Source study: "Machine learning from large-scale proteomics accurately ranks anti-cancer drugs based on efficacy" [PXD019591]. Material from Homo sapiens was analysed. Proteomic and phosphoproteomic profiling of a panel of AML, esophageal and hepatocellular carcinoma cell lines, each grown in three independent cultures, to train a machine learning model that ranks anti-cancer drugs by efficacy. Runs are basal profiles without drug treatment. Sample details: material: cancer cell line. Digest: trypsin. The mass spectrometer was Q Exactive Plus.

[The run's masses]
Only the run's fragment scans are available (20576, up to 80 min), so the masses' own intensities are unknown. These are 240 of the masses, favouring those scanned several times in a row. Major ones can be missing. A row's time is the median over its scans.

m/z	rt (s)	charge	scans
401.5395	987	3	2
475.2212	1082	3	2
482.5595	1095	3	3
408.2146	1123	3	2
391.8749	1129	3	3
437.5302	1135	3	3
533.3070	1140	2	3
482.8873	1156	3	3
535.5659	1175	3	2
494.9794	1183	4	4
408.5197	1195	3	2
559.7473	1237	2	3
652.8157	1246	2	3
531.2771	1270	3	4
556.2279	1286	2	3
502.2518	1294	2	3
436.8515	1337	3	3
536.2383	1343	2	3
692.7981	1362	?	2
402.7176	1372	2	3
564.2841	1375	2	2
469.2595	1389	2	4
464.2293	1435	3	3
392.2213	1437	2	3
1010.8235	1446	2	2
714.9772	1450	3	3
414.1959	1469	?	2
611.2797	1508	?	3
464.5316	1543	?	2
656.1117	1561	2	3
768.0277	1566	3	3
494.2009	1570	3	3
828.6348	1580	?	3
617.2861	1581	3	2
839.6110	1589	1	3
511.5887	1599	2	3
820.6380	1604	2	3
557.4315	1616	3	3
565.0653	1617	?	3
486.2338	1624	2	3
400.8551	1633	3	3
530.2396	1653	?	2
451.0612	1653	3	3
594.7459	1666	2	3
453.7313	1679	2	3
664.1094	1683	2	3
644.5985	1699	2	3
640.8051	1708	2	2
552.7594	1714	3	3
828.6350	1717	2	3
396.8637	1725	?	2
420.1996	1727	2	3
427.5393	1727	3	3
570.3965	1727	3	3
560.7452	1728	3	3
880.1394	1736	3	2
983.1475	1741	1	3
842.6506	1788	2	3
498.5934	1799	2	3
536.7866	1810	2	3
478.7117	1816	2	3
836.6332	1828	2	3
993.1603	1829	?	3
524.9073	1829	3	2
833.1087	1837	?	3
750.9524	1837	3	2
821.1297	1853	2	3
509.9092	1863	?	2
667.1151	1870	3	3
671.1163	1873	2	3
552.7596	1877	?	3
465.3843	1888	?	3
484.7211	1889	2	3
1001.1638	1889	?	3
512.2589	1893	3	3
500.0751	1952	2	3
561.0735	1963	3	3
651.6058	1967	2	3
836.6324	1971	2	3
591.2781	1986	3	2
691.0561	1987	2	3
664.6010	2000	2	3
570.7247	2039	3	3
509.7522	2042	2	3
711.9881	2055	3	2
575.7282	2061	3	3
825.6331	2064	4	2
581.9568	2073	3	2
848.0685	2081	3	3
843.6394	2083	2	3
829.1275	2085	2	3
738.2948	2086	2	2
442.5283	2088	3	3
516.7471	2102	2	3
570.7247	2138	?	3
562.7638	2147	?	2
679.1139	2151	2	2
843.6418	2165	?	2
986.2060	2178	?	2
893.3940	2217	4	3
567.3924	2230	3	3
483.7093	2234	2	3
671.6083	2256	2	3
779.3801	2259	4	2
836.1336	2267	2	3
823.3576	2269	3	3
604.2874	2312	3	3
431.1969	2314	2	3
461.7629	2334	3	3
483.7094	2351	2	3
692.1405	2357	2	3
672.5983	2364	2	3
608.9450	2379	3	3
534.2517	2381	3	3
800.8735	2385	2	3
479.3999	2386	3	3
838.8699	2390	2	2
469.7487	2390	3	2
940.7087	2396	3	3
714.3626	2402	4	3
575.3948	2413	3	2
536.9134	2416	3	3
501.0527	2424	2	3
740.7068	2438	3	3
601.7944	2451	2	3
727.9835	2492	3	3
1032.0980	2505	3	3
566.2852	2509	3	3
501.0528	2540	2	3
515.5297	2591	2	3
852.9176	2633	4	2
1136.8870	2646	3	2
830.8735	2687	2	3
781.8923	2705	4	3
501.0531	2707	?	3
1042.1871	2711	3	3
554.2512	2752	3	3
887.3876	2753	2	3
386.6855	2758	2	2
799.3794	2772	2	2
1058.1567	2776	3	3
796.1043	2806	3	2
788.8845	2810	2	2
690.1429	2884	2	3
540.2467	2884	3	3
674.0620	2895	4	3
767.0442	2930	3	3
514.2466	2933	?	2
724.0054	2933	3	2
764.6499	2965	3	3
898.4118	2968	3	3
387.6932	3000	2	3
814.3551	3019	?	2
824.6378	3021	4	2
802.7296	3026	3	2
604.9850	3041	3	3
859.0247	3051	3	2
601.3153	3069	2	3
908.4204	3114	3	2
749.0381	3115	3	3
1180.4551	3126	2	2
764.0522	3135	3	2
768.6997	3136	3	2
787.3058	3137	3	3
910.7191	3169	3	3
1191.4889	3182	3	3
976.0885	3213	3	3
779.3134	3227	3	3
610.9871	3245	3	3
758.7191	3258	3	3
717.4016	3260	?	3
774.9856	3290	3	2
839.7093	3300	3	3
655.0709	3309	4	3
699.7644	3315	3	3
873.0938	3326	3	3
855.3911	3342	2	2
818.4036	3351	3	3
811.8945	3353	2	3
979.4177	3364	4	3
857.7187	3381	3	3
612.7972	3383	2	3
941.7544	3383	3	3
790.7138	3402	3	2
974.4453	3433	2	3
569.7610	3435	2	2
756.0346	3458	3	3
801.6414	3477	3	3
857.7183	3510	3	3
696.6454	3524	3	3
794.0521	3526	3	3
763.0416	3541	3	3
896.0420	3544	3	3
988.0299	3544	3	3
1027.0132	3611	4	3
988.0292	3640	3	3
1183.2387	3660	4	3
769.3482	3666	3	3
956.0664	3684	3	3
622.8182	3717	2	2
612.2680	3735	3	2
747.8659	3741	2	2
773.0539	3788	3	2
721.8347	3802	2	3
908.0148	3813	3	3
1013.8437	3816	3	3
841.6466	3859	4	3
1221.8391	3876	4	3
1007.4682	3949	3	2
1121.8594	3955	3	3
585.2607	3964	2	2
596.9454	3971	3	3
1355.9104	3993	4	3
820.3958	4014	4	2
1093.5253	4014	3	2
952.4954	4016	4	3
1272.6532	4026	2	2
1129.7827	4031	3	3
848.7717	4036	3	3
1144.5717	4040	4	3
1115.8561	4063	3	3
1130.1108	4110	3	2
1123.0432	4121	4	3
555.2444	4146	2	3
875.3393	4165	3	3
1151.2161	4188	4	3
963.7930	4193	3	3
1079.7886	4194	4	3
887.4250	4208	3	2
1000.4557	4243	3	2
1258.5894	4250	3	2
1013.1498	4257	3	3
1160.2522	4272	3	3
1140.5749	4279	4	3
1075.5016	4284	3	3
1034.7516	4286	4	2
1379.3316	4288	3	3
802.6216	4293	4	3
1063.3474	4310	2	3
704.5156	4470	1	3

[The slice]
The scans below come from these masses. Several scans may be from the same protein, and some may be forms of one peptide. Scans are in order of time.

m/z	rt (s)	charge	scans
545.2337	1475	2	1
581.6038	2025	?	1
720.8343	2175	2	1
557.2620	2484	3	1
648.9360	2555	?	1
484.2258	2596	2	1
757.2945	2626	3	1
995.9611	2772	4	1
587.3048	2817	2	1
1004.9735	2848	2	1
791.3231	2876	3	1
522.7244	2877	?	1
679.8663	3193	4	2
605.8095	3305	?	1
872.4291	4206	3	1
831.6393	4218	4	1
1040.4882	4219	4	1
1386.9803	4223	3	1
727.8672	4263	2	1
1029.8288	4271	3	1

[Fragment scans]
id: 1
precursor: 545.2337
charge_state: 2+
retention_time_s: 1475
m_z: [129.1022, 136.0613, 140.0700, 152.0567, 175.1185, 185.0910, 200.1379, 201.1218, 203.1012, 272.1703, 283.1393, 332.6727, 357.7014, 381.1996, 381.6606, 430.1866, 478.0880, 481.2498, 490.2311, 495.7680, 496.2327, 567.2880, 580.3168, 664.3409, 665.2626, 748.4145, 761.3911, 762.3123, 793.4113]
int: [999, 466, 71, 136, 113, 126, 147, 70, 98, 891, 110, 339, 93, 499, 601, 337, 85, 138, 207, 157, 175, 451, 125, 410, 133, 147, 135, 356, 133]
Peak annotations: none made
What it could be: unknown

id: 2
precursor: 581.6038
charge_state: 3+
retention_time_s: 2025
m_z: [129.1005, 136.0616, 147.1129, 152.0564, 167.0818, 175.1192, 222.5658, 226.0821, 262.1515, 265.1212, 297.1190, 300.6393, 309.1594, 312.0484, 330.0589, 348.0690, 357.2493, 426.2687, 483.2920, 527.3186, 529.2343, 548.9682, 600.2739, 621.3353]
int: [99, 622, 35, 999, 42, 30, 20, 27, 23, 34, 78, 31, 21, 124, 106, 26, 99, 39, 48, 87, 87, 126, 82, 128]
Peak annotations:
mz,ion
147.1129,y1
357.2493,y3
529.2343,b5
600.2739,b6
129.1005,y1-H2O
426.2687,y4-H3PO4
527.3186,y5-H3PO4
297.1190,b3-NH3
What it could be: {"QGQSQAASSSSVTS[+79.9663]PIK": "80%"}
Protein: Cyclin-T2 (CCNT2, O60583), if the peptide is right

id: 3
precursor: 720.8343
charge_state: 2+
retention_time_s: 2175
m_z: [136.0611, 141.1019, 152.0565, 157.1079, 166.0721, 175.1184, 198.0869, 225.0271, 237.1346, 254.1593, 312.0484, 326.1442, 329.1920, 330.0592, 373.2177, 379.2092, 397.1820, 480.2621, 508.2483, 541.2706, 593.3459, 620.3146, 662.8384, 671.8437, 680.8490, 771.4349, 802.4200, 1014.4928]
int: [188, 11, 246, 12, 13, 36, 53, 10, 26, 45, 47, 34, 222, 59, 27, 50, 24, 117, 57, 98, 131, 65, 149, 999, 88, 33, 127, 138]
Peak annotations:
mz,ion
175.1184,y1
329.1920,y3
541.2706,y5
254.1593,b2
620.3146,b6
157.1079,y1-H2O
237.1346,b2-NH3
802.4200,b8-H3PO4
1014.4928,b10-H3PO4
671.8437,parent-H3PO4 2+
What it could be: {"RPPGPDLS[+79.9663]PDGPR": "90%"}
Protein: Fibroblast growth factor receptor 4 (FGFR4, P22455)

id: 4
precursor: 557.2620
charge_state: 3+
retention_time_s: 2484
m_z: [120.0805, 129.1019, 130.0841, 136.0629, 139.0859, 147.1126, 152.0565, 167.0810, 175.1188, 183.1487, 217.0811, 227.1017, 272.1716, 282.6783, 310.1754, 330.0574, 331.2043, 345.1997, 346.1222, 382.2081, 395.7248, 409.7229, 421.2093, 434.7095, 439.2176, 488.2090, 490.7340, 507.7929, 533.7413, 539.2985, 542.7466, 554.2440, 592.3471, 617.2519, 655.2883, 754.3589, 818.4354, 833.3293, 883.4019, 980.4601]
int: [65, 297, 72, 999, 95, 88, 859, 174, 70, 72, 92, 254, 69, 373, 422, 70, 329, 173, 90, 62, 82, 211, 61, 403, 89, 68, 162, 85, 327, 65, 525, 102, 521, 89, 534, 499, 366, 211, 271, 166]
Peak annotations:
mz,ion
147.1126,y1
310.1754,y2
439.2176,y3
554.2440,y4
655.2883,y5
754.3589,y6
883.4019,y7
980.4601,y8
490.7340,y8 2+
129.1019,y1-H2O
130.0841,y1-NH3
421.2093,y3-H2O
167.0810,b2-H3PO4
382.2081,b4-H3PO4
592.3471,b6-H3PO4
345.1997,b7-H3PO4 2+
818.4354,b8-H3PO4
409.7229,b8-H3PO4 2+
217.0811,internal TD
227.1017,internal PE
346.1222,internal TDE
What it could be: {"S[+79.9663]PSKPLPEVTDEYK": "98%"}
Protein: Lupus La protein (SSB, P05455)

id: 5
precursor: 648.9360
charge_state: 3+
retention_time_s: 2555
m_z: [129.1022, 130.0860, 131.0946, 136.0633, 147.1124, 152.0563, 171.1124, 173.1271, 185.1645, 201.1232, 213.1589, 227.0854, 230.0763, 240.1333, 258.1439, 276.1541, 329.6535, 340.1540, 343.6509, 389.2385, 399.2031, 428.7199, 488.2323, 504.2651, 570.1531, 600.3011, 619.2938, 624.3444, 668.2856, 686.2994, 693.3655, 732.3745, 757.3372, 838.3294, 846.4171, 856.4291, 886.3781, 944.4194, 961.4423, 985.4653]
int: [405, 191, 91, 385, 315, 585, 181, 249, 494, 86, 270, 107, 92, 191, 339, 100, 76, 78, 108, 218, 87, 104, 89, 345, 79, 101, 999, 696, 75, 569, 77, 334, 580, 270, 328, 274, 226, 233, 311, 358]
Peak annotations:
mz,ion
147.1124,y1
276.1541,y2
389.2385,y3
504.2651,y4
619.2938,y5
732.3745,y6
846.4171,y7
961.4423,y8
258.1439,b2
488.2323,b4
129.1022,y1-H2O
130.0860,y1-NH3
944.4194,y8-NH3
240.1333,b2-H2O
686.2994,b6-H3PO4
343.6509,b6-H3PO4 2+
757.3372,b7-H3PO4
886.3781,b8-H3PO4
230.0763,internal DN
What it could be: {"KETES[+79.9663]EAEDNLDDLEK": "90%", "KET[+79.9663]ESEAEDNLDDLEK": "5%"}
The doubt is over which residue is modified.
Protein: Serine/arginine repetitive matrix protein 1 (SRRM1, Q8IYB3)

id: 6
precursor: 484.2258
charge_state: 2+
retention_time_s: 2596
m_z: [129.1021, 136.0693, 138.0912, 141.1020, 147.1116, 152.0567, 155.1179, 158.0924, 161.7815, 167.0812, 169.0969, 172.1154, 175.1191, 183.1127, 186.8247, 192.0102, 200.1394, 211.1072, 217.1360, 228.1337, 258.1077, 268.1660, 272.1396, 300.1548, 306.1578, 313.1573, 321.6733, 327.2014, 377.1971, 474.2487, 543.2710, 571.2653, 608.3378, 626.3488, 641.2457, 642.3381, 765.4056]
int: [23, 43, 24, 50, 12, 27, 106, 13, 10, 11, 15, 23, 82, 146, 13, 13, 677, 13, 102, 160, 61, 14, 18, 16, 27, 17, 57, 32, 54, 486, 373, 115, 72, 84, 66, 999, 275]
Peak annotations:
mz,ion
175.1191,y1
306.1578,y2
377.1971,y3
474.2487,y4
641.2457,y5
228.1337,b2
327.2014,b3
158.0924,y1-NH3
543.2710,y5-H3PO4
272.1396,y5-H3PO4 2+
642.3381,y6-H3PO4
321.6733,y6-H3PO4 2+
211.1072,b2-NH3
200.1394,a2
141.1020,internal PA-CO
169.0969,internal PA
What it could be: {"NLVS[+79.9663]PAMR": "99%"}
Protein: Nuclear receptor coactivator 6 (NCOA6, Q14686)

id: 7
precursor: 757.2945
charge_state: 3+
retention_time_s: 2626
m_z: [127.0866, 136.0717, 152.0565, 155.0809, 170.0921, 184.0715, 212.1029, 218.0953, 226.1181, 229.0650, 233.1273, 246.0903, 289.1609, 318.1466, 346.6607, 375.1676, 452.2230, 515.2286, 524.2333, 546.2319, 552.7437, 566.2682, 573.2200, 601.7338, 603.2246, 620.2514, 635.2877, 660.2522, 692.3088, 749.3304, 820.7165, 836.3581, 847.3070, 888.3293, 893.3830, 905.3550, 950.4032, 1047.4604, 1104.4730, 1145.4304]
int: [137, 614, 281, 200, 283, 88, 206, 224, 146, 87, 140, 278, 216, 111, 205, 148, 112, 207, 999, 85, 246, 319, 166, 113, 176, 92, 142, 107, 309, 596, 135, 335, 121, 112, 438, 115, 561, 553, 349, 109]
Peak annotations:
mz,ion
289.1609,y3
452.2230,y4
566.2682,y6
847.3070,y9
1145.4304,y13
573.2200,y13 2+
601.7338,y14 2+
246.0903,b2
620.2514,b6
905.3550,b10
635.2877,y7-H3PO4
318.1466,y7-H3PO4 2+
692.3088,y8-H3PO4
346.6607,y8-H3PO4 2+
749.3304,y9-H3PO4
375.1676,y9-H3PO4 2+
836.3581,y10-H3PO4
893.3830,y11-H3PO4
950.4032,y12-H3PO4
1047.4604,y13-H3PO4
524.2333,y13-H3PO4 2+
1104.4730,y14-H3PO4
552.7437,y14-H3PO4 2+
229.0650,b2-NH3
603.2246,b6-NH3
888.3293,b10-NH3
218.0953,a2
127.0866,internal GP-CO
155.0809,internal GP
212.1029,internal GGP
546.2319,internal PYGGGN
What it could be: {"NMGGPYGGGNYGPGGSGGS[+79.9663]GGYGGR": "99%"}
Protein: Heterogeneous nuclear ribonucleoproteins A2/B1 (HNRNPA2B1, P22626)

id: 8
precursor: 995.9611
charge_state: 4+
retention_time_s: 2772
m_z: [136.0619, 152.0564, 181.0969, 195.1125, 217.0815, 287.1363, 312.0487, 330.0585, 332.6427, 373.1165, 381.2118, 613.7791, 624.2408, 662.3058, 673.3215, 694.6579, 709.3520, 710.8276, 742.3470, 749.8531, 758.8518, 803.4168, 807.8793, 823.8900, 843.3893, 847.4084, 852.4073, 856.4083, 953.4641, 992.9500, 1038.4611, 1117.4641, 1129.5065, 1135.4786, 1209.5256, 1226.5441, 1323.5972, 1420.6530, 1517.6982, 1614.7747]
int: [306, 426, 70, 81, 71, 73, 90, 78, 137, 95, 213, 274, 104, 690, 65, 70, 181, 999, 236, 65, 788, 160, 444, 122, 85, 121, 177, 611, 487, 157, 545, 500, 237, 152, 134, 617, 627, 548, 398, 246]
Peak annotations:
mz,ion
1129.5065,y10
1226.5441,y11
613.7791,y11 2+
1323.5972,y12
662.3058,y12 2+
1420.6530,y13
710.8276,y13 2+
1517.6982,y14
1614.7747,y15
807.8793,y15 2+
856.4083,y16 2+
953.4641,y18 2+
217.0815,b2
673.3215,b7
1135.4786,b11
823.8900,b16 2+
852.4073,b17 2+
1038.4611,b20 2+
1209.5256,y11-NH3
847.4084,y16-H2O 2+
742.3470,b8-H3PO4
1117.4641,b11-H2O
803.4168,b17-H3PO4 2+
843.3893,b17-H2O 2+
195.1125,internal PP
373.1165,internal PDC[+57.0215]
What it could be: {"SEATAGRS[+79.9663]PPTPTVTLGPDC[+57.0215]PPPPPPPPPNNNNNNNSK": "80%", "SEAT[+79.9663]AGRSPPTPTVTLGPDC[+57.0215]PPPPPPPPPNNNNNNNSK": "5%"}
The doubt is over which residue is modified.
Protein: Isoform 4 of Retrotransposon-derived protein PEG10 (PEG10, Q86TG7-4)

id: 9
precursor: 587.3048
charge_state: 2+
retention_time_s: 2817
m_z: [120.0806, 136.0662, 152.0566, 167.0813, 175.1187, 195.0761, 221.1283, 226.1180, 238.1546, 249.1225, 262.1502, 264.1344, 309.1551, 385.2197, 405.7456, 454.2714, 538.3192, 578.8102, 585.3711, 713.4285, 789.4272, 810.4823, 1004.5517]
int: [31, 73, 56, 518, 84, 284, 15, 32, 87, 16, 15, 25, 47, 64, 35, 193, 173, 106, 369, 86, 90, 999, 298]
Peak annotations:
mz,ion
175.1187,y1
262.1502,y2
585.3711,y5
713.4285,y6
810.4823,y7
405.7456,y7 2+
454.2714,y8 2+
538.3192,parent-H3PO4 2+
226.1180,internal PQ
What it could be: {"VS[+79.9663]PPQPILSR": "99%"}
Protein: Carbohydrate-responsive element-binding protein (MLXIPL, Q9NP71)

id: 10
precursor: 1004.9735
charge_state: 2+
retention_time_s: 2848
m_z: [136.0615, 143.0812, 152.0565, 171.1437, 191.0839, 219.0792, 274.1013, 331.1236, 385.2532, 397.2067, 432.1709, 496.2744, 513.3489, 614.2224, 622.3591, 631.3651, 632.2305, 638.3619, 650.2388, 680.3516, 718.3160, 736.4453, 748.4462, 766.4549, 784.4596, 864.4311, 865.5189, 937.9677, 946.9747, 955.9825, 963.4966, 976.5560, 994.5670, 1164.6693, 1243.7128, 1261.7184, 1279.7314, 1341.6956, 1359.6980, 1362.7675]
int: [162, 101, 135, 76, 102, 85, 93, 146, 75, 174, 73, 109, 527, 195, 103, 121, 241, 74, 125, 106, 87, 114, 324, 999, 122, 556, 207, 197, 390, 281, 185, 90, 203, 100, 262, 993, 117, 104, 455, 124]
Peak annotations:
mz,ion
513.3489,y4
680.3516,y5
864.4311,y7
963.4966,y8
1359.6980,y12
219.0792,b2
650.2388,b7
766.4549,y7-H3PO4
865.5189,y8-H3PO4
994.5670,y9-H3PO4
1164.6693,y11-H3PO4
1261.7184,y12-H3PO4
1341.6956,y12-H2O
631.3651,y12-H3PO4 2+
1362.7675,y13-H3PO4
632.2305,b7-H2O
191.0839,a2
955.9825,parent-H3PO4 2+
274.1013,internal TGD
331.1236,internal GTGD
397.2067,internal PGLE
496.2744,internal PGLEV
What it could be: {"SMGTGDTPGLEVPSS[+79.9663]PLRK": "80%", "SMGTGDTPGLEVPS[+79.9663]SPLRK": "15%"}
The doubt is over which residue is modified.
Protein: Zinc finger C3HC-type protein 1 (ZC3HC1, Q86WB0)

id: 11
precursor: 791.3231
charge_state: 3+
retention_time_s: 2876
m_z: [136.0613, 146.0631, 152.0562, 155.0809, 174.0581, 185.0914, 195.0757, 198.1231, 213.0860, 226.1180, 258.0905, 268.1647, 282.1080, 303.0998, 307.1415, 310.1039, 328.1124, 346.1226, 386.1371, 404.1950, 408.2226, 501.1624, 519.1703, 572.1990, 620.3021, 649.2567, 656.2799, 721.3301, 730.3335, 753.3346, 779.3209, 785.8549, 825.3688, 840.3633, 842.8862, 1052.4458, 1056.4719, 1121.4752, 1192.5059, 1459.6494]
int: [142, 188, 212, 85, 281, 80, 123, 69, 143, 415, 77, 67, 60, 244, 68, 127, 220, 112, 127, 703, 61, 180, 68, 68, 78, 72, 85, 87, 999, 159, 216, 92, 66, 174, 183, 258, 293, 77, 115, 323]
Peak annotations:
mz,ion
307.1415,y2
404.1950,y3
656.2799,y5
753.3346,y6
840.3633,y7
1052.4458,y9
779.3209,y14 2+
174.0581,b1
303.0998,b2
519.1703,b4
1192.5059,y11-H3PO4
1459.6494,y14-H3PO4
730.3335,y14-H3PO4 2+
842.8862,y16-H3PO4 2+
386.1371,b3-H2O
501.1624,b4-H2O
572.1990,b5-H2O
146.0631,a1
155.0809,internal PG
185.0914,internal SP
198.1231,internal PQ-CO
213.0860,internal PD
226.1180,internal PQ
258.0905,internal PC[+57.0215]
268.1647,internal PGL
328.1124,internal ETD-H2O
346.1226,internal ETD
649.2567,internal PDSPHD
What it could be: {"[+42.0106]-METDAPQPGLAS[+79.9663]PDSPHDPC[+57.0215]K": "99%"}
Protein: RNA-binding protein Musashi homolog 1 (MSI1, O43347)

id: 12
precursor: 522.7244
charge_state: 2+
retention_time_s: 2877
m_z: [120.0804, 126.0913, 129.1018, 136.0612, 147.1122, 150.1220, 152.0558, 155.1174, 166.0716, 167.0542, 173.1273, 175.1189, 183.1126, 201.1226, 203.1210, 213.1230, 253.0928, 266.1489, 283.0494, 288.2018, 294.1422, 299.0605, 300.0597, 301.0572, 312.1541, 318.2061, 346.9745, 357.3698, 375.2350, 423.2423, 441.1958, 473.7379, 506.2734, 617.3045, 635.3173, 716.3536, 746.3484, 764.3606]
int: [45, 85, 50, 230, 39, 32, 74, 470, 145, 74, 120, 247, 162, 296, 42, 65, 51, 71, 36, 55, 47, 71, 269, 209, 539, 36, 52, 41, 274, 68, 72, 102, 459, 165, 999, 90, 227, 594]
Peak annotations:
mz,ion
175.1189,y1
288.2018,y2
375.2350,y3
506.2734,y4
635.3173,y5
764.3606,y6
617.3045,y5-H2O
746.3484,y6-H2O
183.1126,b2-H3PO4
312.1541,b3-H3PO4
441.1958,b4-H3PO4
253.0928,a2
473.7379,parent-H3PO4 2+
173.1273,internal SL-CO
201.1226,internal SL
What it could be: {"S[+79.9663]LEEMSLR": "99%"}
Protein: Unconventional myosin-XVIIIa (MYO18A, Q92614)

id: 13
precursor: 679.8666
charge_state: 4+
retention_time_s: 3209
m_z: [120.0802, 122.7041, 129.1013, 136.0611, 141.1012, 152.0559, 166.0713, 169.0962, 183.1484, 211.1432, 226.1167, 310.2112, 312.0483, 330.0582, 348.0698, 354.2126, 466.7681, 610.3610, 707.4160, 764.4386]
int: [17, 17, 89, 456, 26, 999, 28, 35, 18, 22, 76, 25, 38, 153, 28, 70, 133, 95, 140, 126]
Peak annotations:
mz,ion
610.3610,y5
707.4160,y6
354.2126,y6 2+
764.4386,y7
466.7681,y9 2+
226.1167,internal PAG
310.2112,internal VPI
What it could be: {"SKS[+79.9663]PPKVPIVIQDDSLPAGPPPQIR": "35%", "S[+79.9663]KSPPKVPIVIQDDSLPAGPPPQIR": "15%", "SKSPPKVPIVIQDDS[+79.9663]LPAGPPPQIR": "10%"}
The doubt is over which residue is modified.
Protein: SUZ RNA-binding domain-containing (SZRD1, Q7Z422), if the peptide is right

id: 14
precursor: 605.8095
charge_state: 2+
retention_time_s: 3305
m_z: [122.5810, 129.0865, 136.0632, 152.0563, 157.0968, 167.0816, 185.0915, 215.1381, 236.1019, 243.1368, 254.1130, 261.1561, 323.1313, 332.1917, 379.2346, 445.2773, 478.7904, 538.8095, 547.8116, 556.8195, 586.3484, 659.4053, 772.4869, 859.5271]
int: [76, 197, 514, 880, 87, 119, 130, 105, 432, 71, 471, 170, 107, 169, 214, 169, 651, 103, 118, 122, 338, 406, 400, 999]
Peak annotations:
mz,ion
261.1561,y3
332.1917,y4
445.2773,y5
659.4053,y7
772.4869,y8
859.5271,y9
478.7904,y10 2+
254.1130,b3-H3PO4
556.8195,parent-H3PO4 2+
157.0968,internal PS-CO
167.0816,internal PS-H2O
185.0915,internal PS
215.1381,internal LT
What it could be: {"SS[+79.9663]PSLTILAGGK": "80%", "S[+79.9663]SPSLTILAGGK": "20%"}
The doubt is over which residue is modified.
Protein: Delta-1-pyrroline-5-carboxylate dehydrogenase, mitochondrial (ALDH4A1, P30038)

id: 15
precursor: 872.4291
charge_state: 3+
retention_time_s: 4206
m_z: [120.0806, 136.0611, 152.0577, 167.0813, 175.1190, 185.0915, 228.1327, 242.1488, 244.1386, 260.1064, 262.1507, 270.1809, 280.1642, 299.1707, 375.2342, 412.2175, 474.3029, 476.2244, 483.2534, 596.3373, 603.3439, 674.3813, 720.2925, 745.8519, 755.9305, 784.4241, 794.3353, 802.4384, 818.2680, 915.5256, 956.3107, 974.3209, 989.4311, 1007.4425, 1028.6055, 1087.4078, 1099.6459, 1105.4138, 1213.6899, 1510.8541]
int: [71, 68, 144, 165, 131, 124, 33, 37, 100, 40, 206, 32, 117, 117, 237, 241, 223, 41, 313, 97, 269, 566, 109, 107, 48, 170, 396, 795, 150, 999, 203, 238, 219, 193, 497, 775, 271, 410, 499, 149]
Peak annotations:
mz,ion
175.1190,y1
262.1507,y2
375.2342,y3
474.3029,y4
603.3439,y5
674.3813,y6
802.4384,y7
915.5256,y8
1028.6055,y9
1099.6459,y10
1213.6899,y11
1510.8541,y14
755.9305,y14 2+
244.1386,b2
818.2680,b6
1105.4138,b9
794.3353,b14 2+
784.4241,y7-H2O
476.2244,b4-H3PO4
720.2925,b6-H3PO4
974.3209,b8-H2O
1007.4425,b9-H3PO4
1087.4078,b9-H2O
167.0813,internal PS-H2O
185.0915,internal PS
228.1327,internal IN
242.1488,internal LQ
299.1707,internal INA
412.2175,internal PSIN
483.2534,internal PSINA
596.3373,internal PSINAL
What it could be: {"RSS[+79.9663]YEDSSLPSINALLQAEVLSR": "70%", "RS[+79.9663]SYEDSSLPSINALLQAEVLSR": "25%"}
The doubt is over which residue is modified.
Protein: Hepatocyte nuclear factor 4-alpha (HNF4A, P41235)

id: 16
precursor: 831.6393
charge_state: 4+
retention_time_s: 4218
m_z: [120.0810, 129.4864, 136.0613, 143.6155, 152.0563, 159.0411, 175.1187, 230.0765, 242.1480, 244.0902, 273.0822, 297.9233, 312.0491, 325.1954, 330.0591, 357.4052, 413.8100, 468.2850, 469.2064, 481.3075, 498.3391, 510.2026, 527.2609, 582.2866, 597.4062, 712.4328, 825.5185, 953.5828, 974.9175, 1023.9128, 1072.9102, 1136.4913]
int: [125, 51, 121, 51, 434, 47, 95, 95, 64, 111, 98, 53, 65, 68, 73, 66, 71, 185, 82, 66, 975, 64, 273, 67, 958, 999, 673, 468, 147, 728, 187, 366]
Peak annotations:
mz,ion
175.1187,y1
498.3391,y4
597.4062,y5
712.4328,y6
825.5185,y7
953.5828,y8
510.2026,b4
1072.9102,b19 2+
481.3075,y4-NH3
468.2850,y8-H2O 2+
120.0810,b2-NH3 2+
325.1954,b3-H3PO4
1136.4913,b10-H3PO4
1023.9128,b19-H3PO4 2+
242.1480,internal LQ
What it could be: {"RVS[+79.9663]SS[+79.9663]SELDLPSGDHC[+57.0215]EAGLLQLDVPLLR": "20%", "RVS[+79.9663]SSS[+79.9663]ELDLPSGDHC[+57.0215]EAGLLQLDVPLLR": "15%", "RVS[+79.9663]S[+79.9663]SSELDLPSGDHC[+57.0215]EAGLLQLDVPLLR": "15%", "RVSS[+79.9663]SS[+79.9663]ELDLPSGDHC[+57.0215]EAGLLQLDVPLLR": "10%"}
The doubt is over which residue is modified.
Protein: Unconventional myosin-XVIIIa (MYO18A, Q92614), if the peptide is right

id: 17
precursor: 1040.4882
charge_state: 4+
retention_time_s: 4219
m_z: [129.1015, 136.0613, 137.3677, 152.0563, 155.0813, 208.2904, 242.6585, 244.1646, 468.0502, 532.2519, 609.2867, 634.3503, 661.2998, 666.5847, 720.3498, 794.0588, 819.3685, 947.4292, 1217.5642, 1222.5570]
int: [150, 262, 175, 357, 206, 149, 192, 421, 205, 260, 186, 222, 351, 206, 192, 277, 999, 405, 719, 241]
Peak annotations:
mz,ion
244.1646,y2
532.2519,y4
661.2998,y5
819.3685,y7
947.4292,y8
1222.5570,y10
155.0813,b2
129.1015,y1-H2O
What it could be: {"GPLPSPTAGLEESSGQGPSS[+79.9663]PVALLGQVQDFQQSAEC[+57.0215]QPK": "20%", "GPLPS[+79.9663]PTAGLEESSGQGPSSPVALLGQVQDFQQSAEC[+57.0215]QPK": "20%", "GPLPSPTAGLEESSGQGPS[+79.9663]SPVALLGQVQDFQQSAEC[+57.0215]QPK": "5%"}
The doubt is over which residue is modified.
Protein: Pleckstrin homology domain-containing family G member 3 (PLEKHG3, A1L390), if the peptide is right

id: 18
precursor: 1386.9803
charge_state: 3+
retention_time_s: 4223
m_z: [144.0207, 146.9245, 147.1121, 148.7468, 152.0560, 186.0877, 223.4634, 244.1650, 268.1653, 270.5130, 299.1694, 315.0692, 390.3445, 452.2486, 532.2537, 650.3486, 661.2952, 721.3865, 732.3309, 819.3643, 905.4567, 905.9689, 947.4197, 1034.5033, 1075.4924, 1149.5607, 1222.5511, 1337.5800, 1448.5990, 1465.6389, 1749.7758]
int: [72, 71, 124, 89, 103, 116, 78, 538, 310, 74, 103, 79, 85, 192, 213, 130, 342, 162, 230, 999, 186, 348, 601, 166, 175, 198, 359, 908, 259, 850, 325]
Peak annotations:
mz,ion
147.1121,y1
244.1650,y2
532.2537,y4
661.2952,y5
732.3309,y6
819.3643,y7
947.4197,y8
1075.4924,y9
1222.5511,y10
1337.5800,y11
1465.6389,y12
1749.7758,y15
268.1653,b3
452.2486,b5
650.3486,b7
721.3865,b8
1149.5607,b12
1448.5990,y12-NH3
186.0877,internal GQ
299.1694,internal LGQ
What it could be: {"GPLPSPTAGLEESSGQGPSS[+79.9663]PVALLGQVQDFQQSAEC[+57.0215]QPK": "60%", "GPLPSPTAGLEESSGQGPS[+79.9663]SPVALLGQVQDFQQSAEC[+57.0215]QPK": "15%", "GPLPSPTAGLEESS[+79.9663]GQGPSSPVALLGQVQDFQQSAEC[+57.0215]QPK": "10%", "GPLPSPTAGLEES[+79.9663]SGQGPSSPVALLGQVQDFQQSAEC[+57.0215]QPK": "5%"}
The doubt is over which residue is modified.
Protein: Pleckstrin homology domain-containing family G member 3 (PLEKHG3, A1L390)

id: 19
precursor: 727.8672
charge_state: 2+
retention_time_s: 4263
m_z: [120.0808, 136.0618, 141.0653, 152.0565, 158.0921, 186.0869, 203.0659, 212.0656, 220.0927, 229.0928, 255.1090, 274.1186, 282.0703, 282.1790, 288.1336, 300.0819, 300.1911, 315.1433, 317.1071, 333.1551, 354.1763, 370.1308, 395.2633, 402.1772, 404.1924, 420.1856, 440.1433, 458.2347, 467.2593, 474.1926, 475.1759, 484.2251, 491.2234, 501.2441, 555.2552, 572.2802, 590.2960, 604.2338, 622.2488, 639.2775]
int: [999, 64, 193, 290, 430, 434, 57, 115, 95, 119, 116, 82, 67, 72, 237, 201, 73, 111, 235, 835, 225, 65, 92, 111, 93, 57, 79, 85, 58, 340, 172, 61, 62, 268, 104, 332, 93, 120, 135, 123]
Peak annotations:
mz,ion
220.0927,y2
639.2775,y6
186.0869,b2
333.1551,b3
404.1924,b4
491.2234,b5
590.2960,b6
203.0659,y2-NH3
317.1071,y3-NH3
475.1759,y5-NH3
622.2488,y6-NH3
315.1433,b3-H2O
474.1926,b5-NH3
572.2802,b6-H2O
158.0921,a2
229.0928,internal NN
282.1790,internal SVI-H2O
300.1911,internal SVI
420.1856,internal FGTN
120.0808,imm(F)
What it could be: {"NAFASVILFGTNNS": "99%"}
Protein: Elongation factor 1-gamma (EEF1G, P26641)

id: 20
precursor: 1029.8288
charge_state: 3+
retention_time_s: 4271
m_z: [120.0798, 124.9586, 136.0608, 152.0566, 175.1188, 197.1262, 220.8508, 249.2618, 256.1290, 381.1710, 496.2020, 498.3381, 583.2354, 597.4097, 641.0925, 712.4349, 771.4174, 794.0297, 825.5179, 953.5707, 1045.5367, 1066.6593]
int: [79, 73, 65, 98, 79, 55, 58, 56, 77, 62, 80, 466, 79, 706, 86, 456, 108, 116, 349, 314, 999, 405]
Peak annotations:
mz,ion
175.1188,y1
498.3381,y4
597.4097,y5
712.4349,y6
825.5179,y7
953.5707,y8
1066.6593,y9
1045.5367,y19 2+
256.1290,b3-H2O
197.1262,internal VP
What it could be: {"VSSSS[+79.9663]ELDLPSGDHC[+57.0215]EAGLLQLDVPLLR": "25%", "VSS[+79.9663]SSELDLPSGDHC[+57.0215]EAGLLQLDVPLLR": "20%", "VS[+79.9663]SSSELDLPSGDHC[+57.0215]EAGLLQLDVPLLR": "20%", "VSSS[+79.9663]SELDLPSGDHC[+57.0215]EAGLLQLDVPLLR": "20%"}
The doubt is over which residue is modified.
Protein: Unconventional myosin-XVIIIa (MYO18A, Q92614)

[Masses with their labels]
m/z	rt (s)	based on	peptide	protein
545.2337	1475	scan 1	unknown	-
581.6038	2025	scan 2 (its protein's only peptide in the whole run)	QGQSQAASSSSVTS[+79.9663]PIK (uncertain)	CCNT2, if the peptide is right (rests on one peptide)
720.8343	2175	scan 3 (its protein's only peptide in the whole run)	RPPGPDLS[+79.9663]PDGPR	FGFR4 (rests on one peptide)
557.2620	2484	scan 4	S[+79.9663]PSKPLPEVTDEYK	SSB
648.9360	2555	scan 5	KETES[+79.9663]EAEDNLDDLEK (site uncertain)	SRRM1
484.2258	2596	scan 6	NLVS[+79.9663]PAMR	NCOA6
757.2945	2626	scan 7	NMGGPYGGGNYGPGGSGGS[+79.9663]GGYGGR	HNRNPA2B1
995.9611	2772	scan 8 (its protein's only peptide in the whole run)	SEATAGRS[+79.9663]PPTPTVTLGPDC[+57.0215]PPPPPPPPPNNNNNNNSK (site uncertain)	PEG10 (rests on one peptide)
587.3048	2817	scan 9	VS[+79.9663]PPQPILSR	MLXIPL
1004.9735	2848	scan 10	SMGTGDTPGLEVPSS[+79.9663]PLRK (site uncertain)	ZC3HC1
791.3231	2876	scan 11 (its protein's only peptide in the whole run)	[+42.0106]-METDAPQPGLAS[+79.9663]PDSPHDPC[+57.0215]K	MSI1 (rests on one peptide)
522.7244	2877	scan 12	S[+79.9663]LEEMSLR	MYO18A
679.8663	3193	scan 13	SKS[+79.9663]PPKVPIVIQDDSLPAGPPPQIR (only a guess)	SZRD1, if the peptide is right
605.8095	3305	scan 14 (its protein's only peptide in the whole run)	SS[+79.9663]PSLTILAGGK (site uncertain)	ALDH4A1 (rests on one peptide)
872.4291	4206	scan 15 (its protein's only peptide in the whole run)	RSS[+79.9663]YEDSSLPSINALLQAEVLSR (site uncertain)	HNF4A (rests on one peptide)
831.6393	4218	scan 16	RVS[+79.9663]SS[+79.9663]SELDLPSGDHC[+57.0215]EAGLLQLDVPLLR (only a guess)	MYO18A, if the peptide is right
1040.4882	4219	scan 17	GPLPSPTAGLEESSGQGPSS[+79.9663]PVALLGQVQDFQQSAEC[+57.0215]QPK (only a guess)	PLEKHG3, if the peptide is right
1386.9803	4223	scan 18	GPLPSPTAGLEESSGQGPSS[+79.9663]PVALLGQVQDFQQSAEC[+57.0215]QPK (site uncertain)	PLEKHG3
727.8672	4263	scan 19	NAFASVILFGTNNS	EEF1G
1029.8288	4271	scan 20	VSSSS[+79.9663]ELDLPSGDHC[+57.0215]EAGLLQLDVPLLR (site uncertain)	MYO18A

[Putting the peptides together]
- Scans 12 and 20: 2 peptides of Unconventional myosin-XVIIIa (MYO18A, Q92614). These scans cover residues 35-42 and 1066-1093 of its 2054 residues. Scan 16 may belong here too.